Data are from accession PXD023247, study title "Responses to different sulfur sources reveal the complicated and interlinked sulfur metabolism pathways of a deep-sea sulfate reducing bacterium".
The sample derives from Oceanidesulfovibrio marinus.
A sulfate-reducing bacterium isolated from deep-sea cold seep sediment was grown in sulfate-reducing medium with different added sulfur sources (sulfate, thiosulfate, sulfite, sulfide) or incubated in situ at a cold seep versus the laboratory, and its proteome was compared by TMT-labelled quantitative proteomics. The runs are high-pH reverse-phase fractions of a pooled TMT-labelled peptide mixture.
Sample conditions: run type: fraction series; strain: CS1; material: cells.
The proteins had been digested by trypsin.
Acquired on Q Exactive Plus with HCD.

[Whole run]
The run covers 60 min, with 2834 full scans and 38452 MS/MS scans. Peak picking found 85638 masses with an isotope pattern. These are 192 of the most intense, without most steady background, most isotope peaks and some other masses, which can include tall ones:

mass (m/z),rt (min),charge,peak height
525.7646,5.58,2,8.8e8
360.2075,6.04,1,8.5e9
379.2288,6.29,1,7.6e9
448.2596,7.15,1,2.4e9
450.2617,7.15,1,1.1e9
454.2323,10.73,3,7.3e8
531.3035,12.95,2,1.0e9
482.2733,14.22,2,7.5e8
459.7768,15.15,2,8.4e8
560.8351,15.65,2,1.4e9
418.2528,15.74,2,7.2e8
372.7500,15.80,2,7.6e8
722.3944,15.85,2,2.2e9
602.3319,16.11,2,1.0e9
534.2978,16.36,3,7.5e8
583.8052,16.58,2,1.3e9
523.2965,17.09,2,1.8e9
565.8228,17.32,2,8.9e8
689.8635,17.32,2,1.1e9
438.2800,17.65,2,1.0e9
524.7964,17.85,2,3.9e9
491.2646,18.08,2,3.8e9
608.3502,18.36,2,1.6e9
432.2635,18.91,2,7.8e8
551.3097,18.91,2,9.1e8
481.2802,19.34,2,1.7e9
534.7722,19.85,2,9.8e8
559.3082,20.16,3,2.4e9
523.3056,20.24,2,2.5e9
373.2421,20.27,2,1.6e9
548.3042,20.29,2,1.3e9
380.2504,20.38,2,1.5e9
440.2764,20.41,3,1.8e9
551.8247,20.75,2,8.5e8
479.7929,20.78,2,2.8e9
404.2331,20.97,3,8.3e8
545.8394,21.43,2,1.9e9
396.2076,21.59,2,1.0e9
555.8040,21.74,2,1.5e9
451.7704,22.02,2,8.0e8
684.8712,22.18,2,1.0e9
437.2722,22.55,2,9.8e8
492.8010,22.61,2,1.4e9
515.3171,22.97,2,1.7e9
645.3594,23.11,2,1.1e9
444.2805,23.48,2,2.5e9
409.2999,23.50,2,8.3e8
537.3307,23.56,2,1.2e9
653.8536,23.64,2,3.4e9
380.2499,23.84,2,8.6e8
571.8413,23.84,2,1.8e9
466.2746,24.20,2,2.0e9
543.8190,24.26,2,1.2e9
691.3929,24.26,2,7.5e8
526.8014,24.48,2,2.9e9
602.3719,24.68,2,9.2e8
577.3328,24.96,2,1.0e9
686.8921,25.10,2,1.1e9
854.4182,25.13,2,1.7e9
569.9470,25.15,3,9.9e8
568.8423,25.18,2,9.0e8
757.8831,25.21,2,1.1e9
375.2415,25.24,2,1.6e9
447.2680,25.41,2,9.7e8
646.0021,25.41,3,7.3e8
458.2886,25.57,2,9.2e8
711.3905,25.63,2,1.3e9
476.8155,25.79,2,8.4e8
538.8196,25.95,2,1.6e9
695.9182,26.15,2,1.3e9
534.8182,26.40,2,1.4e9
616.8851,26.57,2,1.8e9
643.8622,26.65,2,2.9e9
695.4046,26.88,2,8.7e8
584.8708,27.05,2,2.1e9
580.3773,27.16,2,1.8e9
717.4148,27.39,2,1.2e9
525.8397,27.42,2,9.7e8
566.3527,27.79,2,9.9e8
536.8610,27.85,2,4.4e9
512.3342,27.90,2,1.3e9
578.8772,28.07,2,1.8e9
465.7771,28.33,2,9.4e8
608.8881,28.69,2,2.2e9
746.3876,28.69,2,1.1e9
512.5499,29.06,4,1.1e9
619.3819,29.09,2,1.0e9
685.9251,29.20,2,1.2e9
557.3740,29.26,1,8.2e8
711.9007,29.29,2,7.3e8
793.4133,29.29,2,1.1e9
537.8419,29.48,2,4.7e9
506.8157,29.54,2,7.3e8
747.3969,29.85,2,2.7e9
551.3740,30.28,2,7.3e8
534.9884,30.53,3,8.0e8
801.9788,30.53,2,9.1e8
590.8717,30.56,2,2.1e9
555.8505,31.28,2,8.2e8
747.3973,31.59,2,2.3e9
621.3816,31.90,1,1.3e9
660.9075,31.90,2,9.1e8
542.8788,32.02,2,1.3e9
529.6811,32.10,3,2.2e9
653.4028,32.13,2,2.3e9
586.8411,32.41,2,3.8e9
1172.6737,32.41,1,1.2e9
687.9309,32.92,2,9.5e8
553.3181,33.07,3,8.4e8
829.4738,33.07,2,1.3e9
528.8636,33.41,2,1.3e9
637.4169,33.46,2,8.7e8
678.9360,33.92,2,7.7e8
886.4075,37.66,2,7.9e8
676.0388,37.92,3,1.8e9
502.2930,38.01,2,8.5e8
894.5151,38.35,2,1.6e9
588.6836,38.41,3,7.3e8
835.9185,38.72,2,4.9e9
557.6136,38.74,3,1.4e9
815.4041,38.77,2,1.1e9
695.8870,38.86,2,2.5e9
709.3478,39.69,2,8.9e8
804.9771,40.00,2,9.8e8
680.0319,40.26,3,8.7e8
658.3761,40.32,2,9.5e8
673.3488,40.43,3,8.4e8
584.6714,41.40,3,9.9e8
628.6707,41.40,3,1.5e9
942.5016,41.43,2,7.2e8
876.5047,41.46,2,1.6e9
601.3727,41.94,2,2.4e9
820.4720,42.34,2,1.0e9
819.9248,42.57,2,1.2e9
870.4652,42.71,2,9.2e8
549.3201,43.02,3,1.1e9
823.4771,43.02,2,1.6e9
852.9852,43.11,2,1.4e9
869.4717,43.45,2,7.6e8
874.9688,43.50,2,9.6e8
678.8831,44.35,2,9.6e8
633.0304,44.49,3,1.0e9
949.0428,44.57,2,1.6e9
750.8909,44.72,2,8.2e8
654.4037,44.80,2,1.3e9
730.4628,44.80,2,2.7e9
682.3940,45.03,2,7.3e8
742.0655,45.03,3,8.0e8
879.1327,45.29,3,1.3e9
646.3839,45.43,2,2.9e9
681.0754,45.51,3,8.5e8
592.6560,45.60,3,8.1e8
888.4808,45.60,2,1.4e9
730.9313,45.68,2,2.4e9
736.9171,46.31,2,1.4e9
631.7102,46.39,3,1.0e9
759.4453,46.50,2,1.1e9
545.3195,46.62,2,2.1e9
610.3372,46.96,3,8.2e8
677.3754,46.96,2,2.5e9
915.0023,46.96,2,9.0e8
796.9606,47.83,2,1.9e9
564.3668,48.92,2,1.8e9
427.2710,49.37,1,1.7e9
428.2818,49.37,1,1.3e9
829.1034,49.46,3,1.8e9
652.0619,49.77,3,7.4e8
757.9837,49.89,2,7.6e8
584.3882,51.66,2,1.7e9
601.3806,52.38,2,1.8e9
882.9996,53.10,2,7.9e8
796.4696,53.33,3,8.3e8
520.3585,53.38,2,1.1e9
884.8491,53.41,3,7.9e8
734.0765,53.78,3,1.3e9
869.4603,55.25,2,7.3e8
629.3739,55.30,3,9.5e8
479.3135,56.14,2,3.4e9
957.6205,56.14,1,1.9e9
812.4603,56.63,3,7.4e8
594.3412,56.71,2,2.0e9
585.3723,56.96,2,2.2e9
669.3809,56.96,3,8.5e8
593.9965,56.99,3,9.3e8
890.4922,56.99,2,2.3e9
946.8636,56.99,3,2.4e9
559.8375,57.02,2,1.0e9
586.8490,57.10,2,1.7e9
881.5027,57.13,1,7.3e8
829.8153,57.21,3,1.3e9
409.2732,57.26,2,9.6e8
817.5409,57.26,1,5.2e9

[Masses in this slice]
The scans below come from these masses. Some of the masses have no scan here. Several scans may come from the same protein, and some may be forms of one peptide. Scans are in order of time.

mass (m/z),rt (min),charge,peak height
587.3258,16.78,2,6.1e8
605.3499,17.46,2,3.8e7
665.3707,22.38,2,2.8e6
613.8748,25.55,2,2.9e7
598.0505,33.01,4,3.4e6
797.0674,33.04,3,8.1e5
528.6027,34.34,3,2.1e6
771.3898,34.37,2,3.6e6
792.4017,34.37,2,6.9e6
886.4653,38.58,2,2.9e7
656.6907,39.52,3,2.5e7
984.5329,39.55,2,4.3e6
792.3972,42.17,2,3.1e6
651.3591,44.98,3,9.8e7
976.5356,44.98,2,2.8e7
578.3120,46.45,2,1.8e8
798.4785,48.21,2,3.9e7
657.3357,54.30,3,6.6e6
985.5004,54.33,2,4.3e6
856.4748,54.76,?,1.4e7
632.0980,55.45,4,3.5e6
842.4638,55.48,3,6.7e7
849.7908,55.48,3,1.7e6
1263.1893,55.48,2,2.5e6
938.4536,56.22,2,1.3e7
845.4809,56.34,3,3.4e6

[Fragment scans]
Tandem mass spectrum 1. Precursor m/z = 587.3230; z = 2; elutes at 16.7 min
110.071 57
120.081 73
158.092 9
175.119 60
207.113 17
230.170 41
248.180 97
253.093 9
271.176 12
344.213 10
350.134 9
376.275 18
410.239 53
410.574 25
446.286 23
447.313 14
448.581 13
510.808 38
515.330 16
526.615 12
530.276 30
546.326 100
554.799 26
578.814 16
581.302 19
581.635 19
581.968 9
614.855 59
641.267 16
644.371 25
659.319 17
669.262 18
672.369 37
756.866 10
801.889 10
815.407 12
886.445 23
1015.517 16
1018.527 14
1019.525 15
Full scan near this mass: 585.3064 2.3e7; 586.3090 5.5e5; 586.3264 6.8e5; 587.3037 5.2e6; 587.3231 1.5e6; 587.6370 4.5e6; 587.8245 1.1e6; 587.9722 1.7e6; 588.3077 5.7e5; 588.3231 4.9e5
Annotated peaks: y1 +R (175.119), y5 (515.330), y6 +E (644.371), b1 +(+229.16)-N (344.213), b3 +AD (530.276), b4 +E (659.319), b6 +VG (815.407), b7 +A (886.445), y1-NH3 (158.092), y2-NH3 (271.176), precursor-NH3++ (578.814), intact tag (230.170)
ID: (+229.16)-NADEVGAIR (99%)

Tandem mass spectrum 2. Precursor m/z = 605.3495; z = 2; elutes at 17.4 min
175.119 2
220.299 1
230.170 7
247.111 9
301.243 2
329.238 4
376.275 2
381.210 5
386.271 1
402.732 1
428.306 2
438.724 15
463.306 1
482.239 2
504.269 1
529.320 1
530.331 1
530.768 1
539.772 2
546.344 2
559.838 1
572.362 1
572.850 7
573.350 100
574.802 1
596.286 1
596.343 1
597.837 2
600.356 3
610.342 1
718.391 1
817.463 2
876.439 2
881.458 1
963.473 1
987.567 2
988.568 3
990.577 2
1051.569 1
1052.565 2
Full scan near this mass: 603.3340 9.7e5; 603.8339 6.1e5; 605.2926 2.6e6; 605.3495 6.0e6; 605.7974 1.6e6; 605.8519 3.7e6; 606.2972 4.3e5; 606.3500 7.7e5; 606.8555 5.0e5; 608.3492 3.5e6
Annotated peaks: y1 +K(+229.16) (376.275), y2 +S (463.306), y3 +M(+15.99) (610.342), y6 +VGD (881.458), b1 +(+229.16)-V (329.238), b2 +V (428.306), b4 +GD (600.356), y3-CH4SO (546.344), y5-CH4SO (718.391), y6-CH4SO (817.463), a1 (301.243), a4 (572.362), precursor-CH4SO++ (573.350), precursor-H2O++ (596.343), intact tag (230.170)
ID: (+229.16)-VVGDM(+15.99)SK(+229.16) (90%)

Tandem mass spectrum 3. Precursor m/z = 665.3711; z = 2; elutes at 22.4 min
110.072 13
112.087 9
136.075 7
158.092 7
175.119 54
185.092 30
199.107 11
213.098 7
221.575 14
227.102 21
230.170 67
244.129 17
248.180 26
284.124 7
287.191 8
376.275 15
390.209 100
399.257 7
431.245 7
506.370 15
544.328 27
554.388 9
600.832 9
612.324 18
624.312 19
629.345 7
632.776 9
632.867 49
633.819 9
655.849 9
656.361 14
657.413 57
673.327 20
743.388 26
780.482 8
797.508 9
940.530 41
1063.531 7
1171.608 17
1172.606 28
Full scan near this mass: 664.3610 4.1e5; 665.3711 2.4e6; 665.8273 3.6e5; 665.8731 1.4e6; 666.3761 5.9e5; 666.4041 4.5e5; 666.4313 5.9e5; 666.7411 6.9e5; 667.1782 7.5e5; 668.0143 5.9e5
Annotated peaks: y1 +R (175.119), y3 +SQ (390.209), y6 +PAD (673.327), b1 +(+229.16)-G (287.191), b3 +SG (431.245), b4 +L (544.328), b5 +L (657.413), b8 +PAD (940.530), y1-NH3 (158.092), precursor-H2O++ (656.361), internal PAD (284.124), imm. R-NH3 (112.087), intact tag (230.170)
ID: (+229.16)-GSGLLPADSQR (99%)

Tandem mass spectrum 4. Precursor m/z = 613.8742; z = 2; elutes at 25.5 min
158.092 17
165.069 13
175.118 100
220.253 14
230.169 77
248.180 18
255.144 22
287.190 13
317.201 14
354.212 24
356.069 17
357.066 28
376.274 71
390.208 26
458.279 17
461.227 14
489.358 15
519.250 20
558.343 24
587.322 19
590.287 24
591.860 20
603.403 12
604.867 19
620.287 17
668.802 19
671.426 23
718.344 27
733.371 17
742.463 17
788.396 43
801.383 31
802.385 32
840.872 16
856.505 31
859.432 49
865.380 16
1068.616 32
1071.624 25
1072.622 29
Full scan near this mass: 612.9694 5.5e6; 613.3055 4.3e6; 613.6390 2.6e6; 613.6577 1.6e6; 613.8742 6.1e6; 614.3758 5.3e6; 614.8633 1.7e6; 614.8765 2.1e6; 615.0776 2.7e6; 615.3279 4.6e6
Annotated peaks: y1 +R (175.118), b1 +(+229.16)-G (287.190), b4 +TGI (558.343), b5 +I (671.426), b6 +A (742.463), b8 +GG (856.505), y1-NH3 (158.092), y3-NH3 (354.212), precursor-H2O++ (604.867), intact tag (230.169)
ID: (+229.16)-GTGIIAGGPVR (99%)
Probable co-eluting peptide: (+229.16)-IDESNAIM(+15.99)QAESQR [z=3] - y3 (390.208), b2 (458.279), y4 (519.250), b3 (587.322), y5 (590.287), y6 (718.344), b5 (788.396), b6 (859.432), y7 (865.380)

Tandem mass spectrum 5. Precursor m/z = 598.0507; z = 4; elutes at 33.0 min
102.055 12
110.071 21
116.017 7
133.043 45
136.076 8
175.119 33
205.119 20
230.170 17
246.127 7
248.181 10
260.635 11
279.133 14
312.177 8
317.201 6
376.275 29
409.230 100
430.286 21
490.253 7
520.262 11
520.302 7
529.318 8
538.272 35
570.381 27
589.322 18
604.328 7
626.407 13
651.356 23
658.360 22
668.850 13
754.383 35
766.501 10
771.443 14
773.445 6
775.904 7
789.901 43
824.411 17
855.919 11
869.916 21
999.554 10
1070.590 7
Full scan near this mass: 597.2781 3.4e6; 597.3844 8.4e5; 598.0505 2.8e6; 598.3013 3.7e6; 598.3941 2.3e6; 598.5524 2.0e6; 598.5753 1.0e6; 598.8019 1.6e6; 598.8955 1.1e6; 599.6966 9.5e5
Annotated peaks: y1 +R (175.119), y2 +H (312.177), y3 +P (409.230), y3++ (205.119), y4 +E (538.272), y5 +I (651.356), b3 +(+229.16)-AVE (529.318), b4 +E (658.360), b5 +L (771.443), b7 +LD (999.554), b8 +A (1070.590), b9++ +H (604.328), b10++ +E (668.850), b13++ +GGG (754.383), b14++ +A (789.901), b15++ +C(+57.02) (869.916), y4-H2O (520.262), y4-H2O++ (260.635), imm. E (102.055), imm. H (110.071), imm. C(cam) (133.043), intact tag (230.170)
ID: (+229.16)-AVEELLDAHEGGGAC(+57.02)IEPHR (99%)

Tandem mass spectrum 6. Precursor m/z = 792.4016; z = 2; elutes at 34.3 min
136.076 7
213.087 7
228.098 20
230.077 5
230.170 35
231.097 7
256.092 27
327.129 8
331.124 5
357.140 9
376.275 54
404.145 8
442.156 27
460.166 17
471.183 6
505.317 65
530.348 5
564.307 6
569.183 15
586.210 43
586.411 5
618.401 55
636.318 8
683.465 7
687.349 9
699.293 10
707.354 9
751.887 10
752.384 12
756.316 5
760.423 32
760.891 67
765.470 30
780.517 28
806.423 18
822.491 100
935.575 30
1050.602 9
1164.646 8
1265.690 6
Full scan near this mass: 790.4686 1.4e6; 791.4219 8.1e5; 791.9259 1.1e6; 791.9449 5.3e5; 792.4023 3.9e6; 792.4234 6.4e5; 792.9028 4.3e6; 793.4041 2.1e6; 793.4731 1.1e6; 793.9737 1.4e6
Annotated peaks: y1 +K(+229.16) (376.275), y2 +E (505.317), y3 +I (618.401), y4 +F (765.470), y5 +G (822.491), y6 +L (935.575), y7 +D (1050.602), y8 +N (1164.646), y9 +T (1265.690), internal ET-H2O (213.087), internal ND (230.077), internal ET (231.097), internal TND (331.124), internal ETND (460.166), intact tag (230.170)
ID: (+42.01)-M(+15.99)ETNDLGFIEK(+229.16) (90%)

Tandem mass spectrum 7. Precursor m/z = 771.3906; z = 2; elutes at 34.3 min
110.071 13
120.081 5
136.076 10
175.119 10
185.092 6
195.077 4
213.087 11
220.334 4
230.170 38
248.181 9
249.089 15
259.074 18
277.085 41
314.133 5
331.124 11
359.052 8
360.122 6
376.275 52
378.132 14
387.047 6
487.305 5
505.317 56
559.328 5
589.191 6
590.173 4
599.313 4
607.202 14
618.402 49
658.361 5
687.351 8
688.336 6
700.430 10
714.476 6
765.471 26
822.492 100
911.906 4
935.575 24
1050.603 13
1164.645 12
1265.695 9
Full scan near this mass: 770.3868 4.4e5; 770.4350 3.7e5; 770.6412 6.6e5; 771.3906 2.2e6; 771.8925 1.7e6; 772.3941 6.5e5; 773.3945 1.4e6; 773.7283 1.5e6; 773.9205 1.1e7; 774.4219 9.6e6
Relative to scan 6, this peptide measures about 42.02 Da lighter. The peaks in common include scan 6's y2, y3, y4, y5, y6, y7, y8 and y9.
Annotated peaks: y1 +K(+229.16) (376.275), y2 +E (505.317), y3 +I (618.402), y4 +F (765.471), y5 +G (822.492), y6 +L (935.575), y7 +D (1050.603), y8 +N (1164.645), y9 +T (1265.695), b2 +M(+15.99)E (277.085), b3 +T (378.132), b5 +ND (607.202), y2-H2O (487.305), b2-CH4SO (213.087), b2-H2O (259.074), b3-CH4SO (314.133), b3-H2O (360.122), b5-H2O (589.191), b5-NH3 (590.173), a2 (249.089), internal TND (331.124), imm. F (120.081), intact tag (230.170)
ID: M(+15.99)ETNDLGFIEK(+229.16) (99%)

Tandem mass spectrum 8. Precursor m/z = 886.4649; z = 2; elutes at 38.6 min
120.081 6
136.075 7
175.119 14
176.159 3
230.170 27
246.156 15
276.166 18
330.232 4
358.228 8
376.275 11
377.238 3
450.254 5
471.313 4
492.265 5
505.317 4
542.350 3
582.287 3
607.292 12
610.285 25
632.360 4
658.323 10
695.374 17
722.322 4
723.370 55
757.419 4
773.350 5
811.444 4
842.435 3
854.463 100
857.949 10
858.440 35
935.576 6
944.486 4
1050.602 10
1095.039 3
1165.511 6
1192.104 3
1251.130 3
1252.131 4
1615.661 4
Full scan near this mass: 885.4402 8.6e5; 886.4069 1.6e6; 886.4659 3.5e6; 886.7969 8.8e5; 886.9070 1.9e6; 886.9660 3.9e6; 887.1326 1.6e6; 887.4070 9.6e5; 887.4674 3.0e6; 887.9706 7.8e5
Against scan 7, the neutral mass is about 230.15 Da heavier. The peaks in common include scan 7's y1, y2, y6 and y7.
Annotated peaks: y1 +K(+229.16) (376.275), y2 +E (505.317), y6 (935.576), y7 +D (1050.602), b3 +(+229.16)-M(+15.99)ET (607.292), b4 +N(+0.98) (722.322), b4-CH4SO (658.323), b5-CH4SO (773.350), precursor-CH4SO++ (854.463), imm. F (120.081), intact tag (230.170)
ID: (+229.16)-M(+15.99)ETN(+0.98)DLGFIEK(+229.16) (75%); alternatively another sequence or form (25%)

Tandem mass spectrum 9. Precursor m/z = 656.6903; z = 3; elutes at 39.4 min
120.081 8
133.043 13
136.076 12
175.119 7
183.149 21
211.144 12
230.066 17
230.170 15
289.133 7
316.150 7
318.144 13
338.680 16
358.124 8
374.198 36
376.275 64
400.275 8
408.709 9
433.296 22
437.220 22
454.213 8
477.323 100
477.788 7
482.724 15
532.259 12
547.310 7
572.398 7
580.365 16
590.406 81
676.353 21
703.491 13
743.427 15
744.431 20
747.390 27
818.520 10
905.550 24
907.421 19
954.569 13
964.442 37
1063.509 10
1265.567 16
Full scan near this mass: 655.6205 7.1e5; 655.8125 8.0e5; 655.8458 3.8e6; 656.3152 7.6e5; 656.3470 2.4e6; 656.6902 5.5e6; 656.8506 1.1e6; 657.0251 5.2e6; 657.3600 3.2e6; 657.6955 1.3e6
Annotated peaks: y1 +K(+229.16) (376.275), y2 +T (477.323), y3 +L (590.406), y4 +I (703.491), y5 +D (818.520), y6 +S (905.550), b2 +(+229.16)-AV (400.275), b3 +M(+15.99) (547.310), b4 +E (676.353), b5 +A (747.390), b6 +C(+57.02) (907.421), b7 +G (964.442), b8 +V (1063.509), b10 +SD (1265.567), y3-H2O (572.398), internal SDI (316.150), imm. C(cam) (133.043), intact tag (230.170)
ID: (+229.16)-AVM(+15.99)EAC(+57.02)GVSDILTK(+229.16) (99%)

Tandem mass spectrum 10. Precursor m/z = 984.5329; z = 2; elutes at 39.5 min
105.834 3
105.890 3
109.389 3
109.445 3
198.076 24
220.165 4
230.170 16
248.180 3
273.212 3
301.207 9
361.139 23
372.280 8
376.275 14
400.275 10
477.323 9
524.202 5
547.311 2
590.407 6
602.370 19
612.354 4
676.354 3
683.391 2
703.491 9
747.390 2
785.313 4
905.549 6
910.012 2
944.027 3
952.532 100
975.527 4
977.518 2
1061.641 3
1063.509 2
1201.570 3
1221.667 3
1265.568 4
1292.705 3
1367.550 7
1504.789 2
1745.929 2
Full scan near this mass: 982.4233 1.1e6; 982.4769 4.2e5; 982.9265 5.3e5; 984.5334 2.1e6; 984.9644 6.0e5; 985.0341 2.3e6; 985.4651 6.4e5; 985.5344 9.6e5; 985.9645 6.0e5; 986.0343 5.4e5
Same neutral mass as scan 9, in a different charge state and at about the same time. Shared peaks include scan 9's b5, b8, b10, y1, y2, y3, y4 and y6.
Annotated peaks: y1 +K(+229.16) (376.275), y2 +T (477.323), y3 +L (590.407), y4 +I (703.491), y6 +SD (905.549), y8 +GV (1061.641), y9 +C(+57.02) (1221.667), y10 +A (1292.705), b1 +(+229.16)-A (301.207), b2 +V (400.275), b3 +M(+15.99) (547.311), b4 +E (676.354), b5 +A (747.390), b8 +C(+57.02)GV (1063.509), b10 +SD (1265.568), y12-CH4SO (1504.789), b4-CH4SO (612.354), b5-CH4SO (683.391), b10-CH4SO (1201.570), a1 (273.212), a2 (372.280), precursor-CH4SO++ (952.532), precursor-H2O++ (975.527), intact tag (230.170)
ID: (+229.16)-AVM(+15.99)EAC(+57.02)GVSDILTK(+229.16) (99%)

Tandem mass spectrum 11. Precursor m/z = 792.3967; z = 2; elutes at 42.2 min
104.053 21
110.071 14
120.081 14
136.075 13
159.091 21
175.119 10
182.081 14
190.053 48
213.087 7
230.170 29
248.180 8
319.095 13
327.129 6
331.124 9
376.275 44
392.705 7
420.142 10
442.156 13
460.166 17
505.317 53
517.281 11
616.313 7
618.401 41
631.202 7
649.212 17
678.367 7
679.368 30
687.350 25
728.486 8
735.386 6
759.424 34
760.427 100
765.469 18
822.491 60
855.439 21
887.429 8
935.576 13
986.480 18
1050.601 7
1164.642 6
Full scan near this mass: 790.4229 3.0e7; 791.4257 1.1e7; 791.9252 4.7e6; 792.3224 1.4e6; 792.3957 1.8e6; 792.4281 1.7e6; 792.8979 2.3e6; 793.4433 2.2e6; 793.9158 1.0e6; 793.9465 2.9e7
Same precursor as scan 6, but 8 min later. The peaks in common include that scan's y1, y2, y3, y4, y5, y6, y7 and y8.
Annotated peaks: y1 +K(+229.16) (376.275), y2 +E (505.317), y3 +I (618.401), y4 +F (765.469), y5 +G (822.491), y6 +L (935.576), y7 +D (1050.601), y8 +N (1164.642), b1 +(+42.01)-M(+15.99) (190.053), b2 +E (319.095), b3 +T (420.142), b5 +ND (649.212), b5-H2O (631.202), internal TND (331.124), internal ETND (460.166), imm. M (104.053), imm. F (120.081), intact tag (230.170)
ID: (+42.01)-M(+15.99)ETNDLGFIEK(+229.16) (99%)

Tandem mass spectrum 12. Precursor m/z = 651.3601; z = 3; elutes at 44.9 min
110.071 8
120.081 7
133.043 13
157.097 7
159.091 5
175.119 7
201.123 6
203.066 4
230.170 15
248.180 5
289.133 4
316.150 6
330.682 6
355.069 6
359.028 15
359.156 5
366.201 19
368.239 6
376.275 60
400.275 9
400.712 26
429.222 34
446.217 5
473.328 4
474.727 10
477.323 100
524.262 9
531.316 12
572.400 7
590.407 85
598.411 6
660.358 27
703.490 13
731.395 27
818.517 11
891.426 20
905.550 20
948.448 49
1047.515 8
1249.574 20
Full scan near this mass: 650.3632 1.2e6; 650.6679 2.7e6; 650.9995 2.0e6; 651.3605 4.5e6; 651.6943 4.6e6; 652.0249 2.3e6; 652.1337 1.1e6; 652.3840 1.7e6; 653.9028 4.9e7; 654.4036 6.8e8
Relative to scan 9, the neutral mass is about 15.99 Da lighter. Recurring here: that scan's b2, y1, y2, y3, y4, y5 and y6. Shifted by that mass: that scan's b3 to 531.316, b4 to 660.358, b5 to 731.395, b6 to 891.426, b7 to 948.448.
Annotated peaks: y1 +K(+229.16) (376.275), y2 +T (477.323), y3 +L (590.407), y4 +I (703.490), y5 +D (818.517), y6 +S (905.550), b2 +(+229.16)-AV (400.275), b3 +M (531.316), b4 +E (660.358), b5 +A (731.395), b6 +C(+57.02) (891.426), b7 +G (948.448), b8 +V (1047.515), b10 +SD (1249.574), y3-H2O (572.400), internal GV (157.097), internal SD (203.066), internal SDI (316.150), internal GVSD (359.156), imm. C(cam) (133.043), intact tag (230.170)
ID: (+229.16)-AVMEAC(+57.02)GVSDILTK(+229.16) (99%)

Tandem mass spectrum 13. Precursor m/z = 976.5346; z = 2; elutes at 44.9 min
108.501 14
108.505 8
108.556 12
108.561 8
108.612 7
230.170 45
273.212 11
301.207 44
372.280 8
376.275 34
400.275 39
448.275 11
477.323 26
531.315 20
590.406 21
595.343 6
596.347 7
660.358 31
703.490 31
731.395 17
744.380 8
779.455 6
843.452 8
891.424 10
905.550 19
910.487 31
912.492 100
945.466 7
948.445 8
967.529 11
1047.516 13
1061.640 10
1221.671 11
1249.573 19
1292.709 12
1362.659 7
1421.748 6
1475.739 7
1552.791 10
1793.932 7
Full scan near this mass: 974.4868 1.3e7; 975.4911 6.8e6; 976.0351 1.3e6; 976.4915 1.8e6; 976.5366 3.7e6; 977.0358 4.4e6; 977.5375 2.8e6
Same neutral mass as scan 12, in a different charge state and at about the same time. The peaks in common include scan 12's b7, b8, b10, y1, y2, y3, y4 and y6.
Annotated peaks: y1 +K(+229.16) (376.275), y2 +T (477.323), y3 +L (590.406), y4 +I (703.490), y6 +SD (905.550), y8 +GV (1061.640), y9 +C(+57.02) (1221.671), y10 +A (1292.709), y11 +E (1421.748), y12 +M (1552.791), b1 +(+229.16)-A (301.207), b2 +V (400.275), b3 +M (531.315), b4 +E (660.358), b5 +A (731.395), b6 +C(+57.02) (891.424), b7 +G (948.445), b8 +V (1047.516), b10 +SD (1249.573), b11 +I (1362.659), b12 +L (1475.739), a1 (273.212), a2 (372.280), precursor-H2O++ (967.529), intact tag (230.170)
ID: (+229.16)-AVMEAC(+57.02)GVSDILTK(+229.16) (99%)

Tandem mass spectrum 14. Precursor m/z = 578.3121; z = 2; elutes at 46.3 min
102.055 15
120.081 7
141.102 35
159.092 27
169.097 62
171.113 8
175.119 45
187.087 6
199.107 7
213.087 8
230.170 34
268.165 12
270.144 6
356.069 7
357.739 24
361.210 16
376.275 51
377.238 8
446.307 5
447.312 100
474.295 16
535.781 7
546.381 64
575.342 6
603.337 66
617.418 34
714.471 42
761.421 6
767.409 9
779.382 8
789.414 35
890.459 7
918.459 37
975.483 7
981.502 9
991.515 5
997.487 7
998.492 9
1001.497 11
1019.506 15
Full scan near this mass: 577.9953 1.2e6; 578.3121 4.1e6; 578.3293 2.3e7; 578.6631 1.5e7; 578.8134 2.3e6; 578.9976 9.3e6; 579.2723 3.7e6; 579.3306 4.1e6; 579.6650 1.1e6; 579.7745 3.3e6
Annotated peaks: y1 +R (175.119), y6 (779.382), b1 +(+229.16)-F (377.238), b4 +WGF (767.409), b6 +VD (981.502), imm. F (120.081), imm. W (159.092), intact tag (230.170)
ID: (+229.16)-FWGFVDR (90%)

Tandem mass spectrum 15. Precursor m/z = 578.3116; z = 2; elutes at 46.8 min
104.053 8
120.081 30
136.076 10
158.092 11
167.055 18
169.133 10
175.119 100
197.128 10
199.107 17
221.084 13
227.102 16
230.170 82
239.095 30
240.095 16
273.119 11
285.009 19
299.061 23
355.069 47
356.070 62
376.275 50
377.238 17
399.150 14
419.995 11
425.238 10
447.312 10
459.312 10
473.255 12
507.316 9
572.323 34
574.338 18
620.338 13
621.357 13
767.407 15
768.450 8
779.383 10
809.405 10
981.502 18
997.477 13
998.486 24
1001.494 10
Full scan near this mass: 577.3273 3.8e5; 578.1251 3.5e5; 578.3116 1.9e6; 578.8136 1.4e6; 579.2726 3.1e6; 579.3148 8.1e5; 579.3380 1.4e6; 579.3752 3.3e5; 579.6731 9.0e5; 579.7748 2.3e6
Same precursor as scan 14. Shared peaks include scan 14's b1, b4, b6, y1 and y6.
Annotated peaks: y1 +R (175.119), y6 (779.383), b1 +(+229.16)-F (377.238), b3 +WG (620.338), b4 +F (767.407), b6 +VD (981.502), y1-NH3 (158.092), y2-NH3 (273.119), imm. F (120.081), intact tag (230.170)
ID: (+229.16)-FWGFVDR (90%)

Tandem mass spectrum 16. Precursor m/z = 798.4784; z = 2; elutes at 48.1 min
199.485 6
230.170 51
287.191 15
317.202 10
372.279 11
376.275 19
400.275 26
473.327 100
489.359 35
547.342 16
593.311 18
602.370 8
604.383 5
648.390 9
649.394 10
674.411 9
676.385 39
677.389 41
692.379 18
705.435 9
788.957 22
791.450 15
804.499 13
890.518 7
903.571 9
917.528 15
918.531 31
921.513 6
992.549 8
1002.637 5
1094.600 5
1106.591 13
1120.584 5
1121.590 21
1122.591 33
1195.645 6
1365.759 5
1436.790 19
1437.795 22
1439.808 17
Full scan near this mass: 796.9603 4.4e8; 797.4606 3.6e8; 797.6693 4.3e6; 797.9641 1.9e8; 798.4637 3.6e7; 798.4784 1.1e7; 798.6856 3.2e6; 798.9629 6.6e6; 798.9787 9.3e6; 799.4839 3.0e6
Annotated peaks: y1 +K(+229.16) (376.275), y2 +L (489.359), y3 +D (604.383), y4 +T (705.435), y5 +V (804.499), y6 +V (903.571), y7 +V (1002.637), b1 +(+229.16)-S (317.202), b3 +FE (593.311), b4 +V (692.379), b5 +V (791.450), b6 +V (890.518), b8 +TD (1106.591), intact tag (230.170)
ID: (+229.16)-SFEVVVTDLK(+229.16) via the M+1 peak (99%)

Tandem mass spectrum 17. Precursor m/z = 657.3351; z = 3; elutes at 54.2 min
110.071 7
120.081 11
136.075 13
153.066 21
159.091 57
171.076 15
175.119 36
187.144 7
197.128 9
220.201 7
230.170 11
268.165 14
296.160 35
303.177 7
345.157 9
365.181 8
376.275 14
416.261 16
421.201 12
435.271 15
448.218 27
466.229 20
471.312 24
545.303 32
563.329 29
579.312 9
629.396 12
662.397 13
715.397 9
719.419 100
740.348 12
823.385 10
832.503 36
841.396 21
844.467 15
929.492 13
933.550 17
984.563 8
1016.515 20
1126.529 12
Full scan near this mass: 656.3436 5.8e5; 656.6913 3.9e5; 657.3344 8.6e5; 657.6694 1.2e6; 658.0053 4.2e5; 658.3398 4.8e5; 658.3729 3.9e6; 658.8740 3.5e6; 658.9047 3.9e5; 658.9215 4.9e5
Annotated peaks: y1 +R (175.119), y2 +Q (303.177), y3 +L (416.261), y4 +E (545.303), y6 +WL (844.467), y8 +GD (1016.515), b4 (740.348), b5 +T (841.396), b8 +LGD (1126.529), b5-H2O (823.385), imm. F (120.081), imm. W (159.091), intact tag (230.170)
ID: (+229.16)-M(+15.99)FTDTLGDWLELQR (99%)

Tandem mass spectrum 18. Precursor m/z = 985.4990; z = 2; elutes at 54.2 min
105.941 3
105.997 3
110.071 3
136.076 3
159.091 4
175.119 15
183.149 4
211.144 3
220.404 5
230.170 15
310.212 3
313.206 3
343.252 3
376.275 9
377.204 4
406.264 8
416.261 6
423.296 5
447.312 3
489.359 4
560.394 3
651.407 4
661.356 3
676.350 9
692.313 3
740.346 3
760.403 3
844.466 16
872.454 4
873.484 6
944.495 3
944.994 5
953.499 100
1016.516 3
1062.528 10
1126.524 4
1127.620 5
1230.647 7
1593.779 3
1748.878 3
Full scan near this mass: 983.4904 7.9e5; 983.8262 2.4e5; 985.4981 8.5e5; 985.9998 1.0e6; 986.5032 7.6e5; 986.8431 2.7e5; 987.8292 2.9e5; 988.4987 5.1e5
Same neutral mass as scan 17, at another charge and at about the same time. Recurring here: that scan's b4, b8, y1, y3, y6 and y8.
Annotated peaks: y1 +R (175.119), y3 +LQ (416.261), y6 +WLE (844.466), y8 +GD (1016.516), y10 +TL (1230.647), y13 +FTD (1593.779), b1 +(+229.16)-M(+15.99) (377.204), b4 +FTD (740.346), b8 (1126.524), b4-CH4SO (676.350), b8-CH4SO (1062.528), precursor-CH4SO++ (953.499), imm. W (159.091), intact tag (230.170)
ID: (+229.16)-M(+15.99)FTDTLGDWLELQR (90%)

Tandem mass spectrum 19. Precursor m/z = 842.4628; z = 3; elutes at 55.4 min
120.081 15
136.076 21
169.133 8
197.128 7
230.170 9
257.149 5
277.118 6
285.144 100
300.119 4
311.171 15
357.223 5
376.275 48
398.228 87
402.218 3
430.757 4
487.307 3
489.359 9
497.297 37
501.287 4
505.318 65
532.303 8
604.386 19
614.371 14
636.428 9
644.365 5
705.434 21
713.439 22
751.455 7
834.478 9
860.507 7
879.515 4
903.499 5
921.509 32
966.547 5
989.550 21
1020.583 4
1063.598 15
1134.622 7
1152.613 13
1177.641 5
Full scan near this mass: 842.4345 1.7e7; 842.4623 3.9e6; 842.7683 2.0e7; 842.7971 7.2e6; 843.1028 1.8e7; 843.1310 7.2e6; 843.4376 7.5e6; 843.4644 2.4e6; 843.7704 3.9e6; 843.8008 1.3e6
Annotated peaks: y1 +K(+229.16) (376.275), y2 +I (489.359), y3 +F (636.428), y4 +D (751.455), y5 +Q (879.515), y6 +S (966.547), y7 +P (1063.598), y7++ (532.303), y8 +N (1177.641), b2 +(+229.16)-GD (402.218), b3 +V (501.287), b4 +I (614.371), b5 +V (713.439), b6 +F (860.507), b7 +E (989.550), b8 +Y (1152.613), internal PVN (311.171), imm. F (120.081), imm. Y (136.076), intact tag (230.170)
ID: (+229.16)-GDVIVFEYPVNPSQDFIK(+229.16) (99%)

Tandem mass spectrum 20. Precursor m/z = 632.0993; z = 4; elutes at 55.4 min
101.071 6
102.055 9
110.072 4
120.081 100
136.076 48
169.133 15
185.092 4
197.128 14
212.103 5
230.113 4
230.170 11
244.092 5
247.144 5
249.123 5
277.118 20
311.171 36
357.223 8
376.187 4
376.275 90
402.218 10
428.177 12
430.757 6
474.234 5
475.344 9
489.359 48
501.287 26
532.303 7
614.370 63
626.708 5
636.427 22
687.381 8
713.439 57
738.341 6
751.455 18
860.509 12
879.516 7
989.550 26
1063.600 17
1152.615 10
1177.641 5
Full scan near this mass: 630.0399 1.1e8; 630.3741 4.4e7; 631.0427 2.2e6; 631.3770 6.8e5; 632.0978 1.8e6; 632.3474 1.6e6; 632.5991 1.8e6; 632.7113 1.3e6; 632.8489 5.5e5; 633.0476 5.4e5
The same neutral mass as scan 19, in a different charge state and at about the same time. Shared peaks include scan 19's y1, y2, y3, y4, y5, y7, y7++ and y8.
Annotated peaks: y1 +K(+229.16) (376.275), y2 +I (489.359), y3 +F (636.427), y4 +D (751.455), y5 +Q (879.516), y7 +PS (1063.600), y7++ (532.303), y8 +N (1177.641), y10++ +PV (687.381), b2 +(+229.16)-GD (402.218), b3 +V (501.287), b4 +I (614.370), b5 +V (713.439), b6 +F (860.509), b7 +E (989.550), b8 +Y (1152.615), internal PV-CO (169.133), internal PS (185.092), internal PV (197.128), internal NP (212.103), internal QD (244.092), internal VF (247.144), internal FE-CO (249.123), internal FE (277.118), internal PVN (311.171), internal VFE (376.187), internal PSQD (428.177), internal YPVN (474.234), imm. Q (101.071), imm. E (102.055), imm. F (120.081), imm. Y (136.076), intact tag (230.170)
ID: (+229.16)-GDVIVFEYPVNPSQDFIK(+229.16) (99%)

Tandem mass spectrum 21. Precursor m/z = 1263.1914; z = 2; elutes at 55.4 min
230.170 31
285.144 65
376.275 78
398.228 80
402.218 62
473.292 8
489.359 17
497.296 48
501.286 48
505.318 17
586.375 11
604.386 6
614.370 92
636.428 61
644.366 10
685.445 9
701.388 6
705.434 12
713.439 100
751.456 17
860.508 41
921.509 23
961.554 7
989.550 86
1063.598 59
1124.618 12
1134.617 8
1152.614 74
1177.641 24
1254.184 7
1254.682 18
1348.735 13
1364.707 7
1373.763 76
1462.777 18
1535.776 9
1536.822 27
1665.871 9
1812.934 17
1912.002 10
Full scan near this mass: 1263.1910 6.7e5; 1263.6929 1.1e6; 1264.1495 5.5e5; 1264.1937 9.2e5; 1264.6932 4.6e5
Same neutral mass as scan 20, in a different charge state and at about the same time. The peaks in common include scan 20's b7, b8, y1, y2, y3, y4, y7 and y8.
Annotated peaks: y1 +K(+229.16) (376.275), y2 +I (489.359), y3 +F (636.428), y4 +D (751.456), y7 +PSQ (1063.598), y8 +N (1177.641), y10 +PV (1373.763), y11 +Y (1536.822), y12 +E (1665.871), y13 +F (1812.934), y14 +V (1912.002), b2 +(+229.16)-GD (402.218), b3 +V (501.286), b4 +I (614.370), b5 +V (713.439), b6 +F (860.508), b7 +E (989.550), b8 +Y (1152.614), b10 +PV (1348.735), b11 +N (1462.777), a3 (473.292), a4 (586.375), a5 (685.445), a7 (961.554), a8 (1124.618), precursor-H2O++ (1254.184), precursor-NH3++ (1254.682), intact tag (230.170)
ID: (+229.16)-GDVIVFEYPVNPSQDFIK(+229.16) (99%)

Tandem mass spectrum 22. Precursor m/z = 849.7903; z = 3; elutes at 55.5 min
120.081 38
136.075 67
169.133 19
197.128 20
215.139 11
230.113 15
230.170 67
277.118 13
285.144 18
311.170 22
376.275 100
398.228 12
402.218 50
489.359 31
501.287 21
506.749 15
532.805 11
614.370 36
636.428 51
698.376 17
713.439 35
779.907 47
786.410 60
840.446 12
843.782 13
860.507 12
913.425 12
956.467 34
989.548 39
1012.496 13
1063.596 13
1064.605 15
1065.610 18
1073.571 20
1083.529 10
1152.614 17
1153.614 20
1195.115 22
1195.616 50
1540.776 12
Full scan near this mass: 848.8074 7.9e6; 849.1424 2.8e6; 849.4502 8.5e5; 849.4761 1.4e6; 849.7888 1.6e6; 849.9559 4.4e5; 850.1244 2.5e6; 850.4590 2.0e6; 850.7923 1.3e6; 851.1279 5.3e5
Compared with scan 21, the neutral mass is about 21.98 Da heavier. Recurring here: that scan's b4, b5, b6, b7, b8, y1, y2 and y3.
Annotated peaks: y1 +K(+229.16) (376.275), y2 +I (489.359), y3 +F (636.428), y10++ (698.376), y11++ +Y (779.907), y16++ (1073.571), b2 +(+229.16)-GD (402.218), b3 +V (501.287), b4 +I (614.370), b5 +V (713.439), b6 +F (860.507), b7 +E (989.548), b8 +Y (1152.614), precursor-H2O+++ (843.782), internal PV-CO (169.133), internal PV (197.128), internal FE (277.118), internal PVN (311.170), imm. F (120.081), imm. Y (136.075), intact tag (230.170), b8 iso1 (1153.614)
ID: (+229.16)-GDVIVFEYPVNPSQDFIK(+229.16) + a sodium ion in place of a proton (+21.982 Da) (site open) (90%)

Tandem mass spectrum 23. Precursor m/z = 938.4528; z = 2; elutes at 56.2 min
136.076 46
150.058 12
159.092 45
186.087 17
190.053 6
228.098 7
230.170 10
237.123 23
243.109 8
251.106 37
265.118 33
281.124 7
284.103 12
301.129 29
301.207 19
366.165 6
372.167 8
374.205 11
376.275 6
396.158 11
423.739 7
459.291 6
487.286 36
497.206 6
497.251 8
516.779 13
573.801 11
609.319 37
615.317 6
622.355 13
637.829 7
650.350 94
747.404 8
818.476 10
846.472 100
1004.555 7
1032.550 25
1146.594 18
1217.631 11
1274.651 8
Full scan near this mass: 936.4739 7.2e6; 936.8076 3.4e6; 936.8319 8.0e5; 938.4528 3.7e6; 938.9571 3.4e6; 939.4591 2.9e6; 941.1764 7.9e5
Annotated peaks: none
ID: no reliable match

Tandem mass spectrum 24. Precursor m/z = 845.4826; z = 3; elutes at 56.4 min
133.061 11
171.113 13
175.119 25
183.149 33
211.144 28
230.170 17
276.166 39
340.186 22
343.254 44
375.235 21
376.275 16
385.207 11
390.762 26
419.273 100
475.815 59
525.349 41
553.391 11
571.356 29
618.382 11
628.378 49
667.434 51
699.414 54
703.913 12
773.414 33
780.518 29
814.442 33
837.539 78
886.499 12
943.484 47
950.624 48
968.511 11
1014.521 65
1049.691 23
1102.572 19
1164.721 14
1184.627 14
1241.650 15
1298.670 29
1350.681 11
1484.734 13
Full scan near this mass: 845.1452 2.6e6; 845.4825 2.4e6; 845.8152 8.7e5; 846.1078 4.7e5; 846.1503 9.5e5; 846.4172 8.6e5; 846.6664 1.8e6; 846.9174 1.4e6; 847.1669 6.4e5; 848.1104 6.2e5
Annotated peaks: y1 +R (175.119), y2 +T (276.166), y3 +V (375.235), y5 +PV (571.356), y6 +G (628.378), y7 +A (699.414), y8 +D (814.442), y9 +E (943.484), y10 +A (1014.521), y12 +GL (1184.627), y13 +G (1241.650), y14 +G (1298.670), y16 +DA (1484.734), b1 +(+229.16)-I (343.254), b3 +PL (553.391), b4 +N (667.434), b5 +I (780.518), b6 +G (837.539), b7 +L (950.624), b8 +V (1049.691), b9 +D (1164.721), internal IG (171.113), internal PL-CO (183.149), internal PL (211.144), internal GLVD (385.207), intact tag (230.170)
ID: (+229.16)-IPLNIGLVDAGGGLAEDAGPVVTR via the M+1 peak (99%)

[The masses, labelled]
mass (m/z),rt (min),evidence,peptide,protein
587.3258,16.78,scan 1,(+229.16)-NADEVGAIR,rpsE
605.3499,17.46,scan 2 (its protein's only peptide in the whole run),(+229.16)-VVGDM(+15.99)SK(+229.16),Response regulator (A0ABX6NDJ0) (rests on one peptide)
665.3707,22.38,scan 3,(+229.16)-GSGLLPADSQR,PEP-utilising enzyme mobile domain-containing protein (A0ABX6NHH4)
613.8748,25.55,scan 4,(+229.16)-GTGIIAGGPVR,rpsE
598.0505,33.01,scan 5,(+229.16)-AVEELLDAHEGGGAC(+57.02)IEPHR,PEP-utilising enzyme mobile domain-containing protein (A0ABX6NHH4)
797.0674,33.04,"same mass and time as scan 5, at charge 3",(+229.16)-AVEELLDAHEGGGAC(+57.02)IEPHR,PEP-utilising enzyme mobile domain-containing protein (A0ABX6NHH4)
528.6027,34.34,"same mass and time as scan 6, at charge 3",(+42.01)-M(+15.99)ETNDLGFIEK(+229.16),rpsE
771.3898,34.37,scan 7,M(+15.99)ETNDLGFIEK(+229.16),rpsE
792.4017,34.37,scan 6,(+42.01)-M(+15.99)ETNDLGFIEK(+229.16),rpsE
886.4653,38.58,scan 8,(+229.16)-M(+15.99)ETN(+0.98)DLGFIEK(+229.16) (uncertain),"rpsE, if the peptide is right"
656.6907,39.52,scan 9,(+229.16)-AVM(+15.99)EAC(+57.02)GVSDILTK(+229.16),rpsE
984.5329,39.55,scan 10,(+229.16)-AVM(+15.99)EAC(+57.02)GVSDILTK(+229.16),rpsE
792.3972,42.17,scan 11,(+42.01)-M(+15.99)ETNDLGFIEK(+229.16),rpsE
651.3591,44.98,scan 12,(+229.16)-AVMEAC(+57.02)GVSDILTK(+229.16),rpsE
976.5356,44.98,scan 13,(+229.16)-AVMEAC(+57.02)GVSDILTK(+229.16),rpsE
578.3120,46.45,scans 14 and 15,(+229.16)-FWGFVDR,lepB
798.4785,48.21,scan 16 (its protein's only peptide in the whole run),(+229.16)-SFEVVVTDLK(+229.16) via the M+1 peak,Response regulator (A0ABX6NDJ0) (rests on one peptide)
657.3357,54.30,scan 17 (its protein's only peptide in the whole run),(+229.16)-M(+15.99)FTDTLGDWLELQR,Uncharacterized protein (A0A6P1ZJ60) (rests on one peptide)
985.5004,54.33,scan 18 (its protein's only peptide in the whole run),(+229.16)-M(+15.99)FTDTLGDWLELQR,Uncharacterized protein (A0A6P1ZJ60) (rests on one peptide)
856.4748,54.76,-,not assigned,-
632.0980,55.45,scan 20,(+229.16)-GDVIVFEYPVNPSQDFIK(+229.16),lepB
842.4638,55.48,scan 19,(+229.16)-GDVIVFEYPVNPSQDFIK(+229.16),lepB
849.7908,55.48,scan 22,"(+229.16)-GDVIVFEYPVNPSQDFIK(+229.16) plus a sodium ion in place of a proton (+21.982 Da), site not determined",lepB
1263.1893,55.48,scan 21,(+229.16)-GDVIVFEYPVNPSQDFIK(+229.16),lepB
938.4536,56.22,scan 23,not assigned,-
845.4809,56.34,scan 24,(+229.16)-IPLNIGLVDAGGGLAEDAGPVVTR via the M+1 peak,PEP-utilising enzyme mobile domain-containing protein (A0ABX6NHH4)

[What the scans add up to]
- Scans 1, 4, 6, 7, 9, 10, 11, 12 and 13: 4 peptides of Small ribosomal subunit protein uS5 (rpsE, A0A6P1ZFA3). These scans cover residues 1-11, 99-123 and 146-154 of its 163 residues. Scan 8 may belong here too.
- Scans 2 and 16: 2 peptides of Response regulator (E8L03_06705, A0ABX6NDJ0). These scans cover residues 14-20 and 47-56 of its 124 residues.
- Scans 3, 5 and 24: 3 peptides of PEP-utilising enzyme mobile domain-containing protein (E8L03_12535, A0ABX6NHH4). These scans cover residues 324-334, 561-580 and 585-608 of its 794 residues.
- Scans 14, 15, 19, 20, 21 and 22: 2 peptides of Signal peptidase I (lepB, A0A6P1ZBY3). These scans cover residues 78-95 and 164-170 of its 200 residues.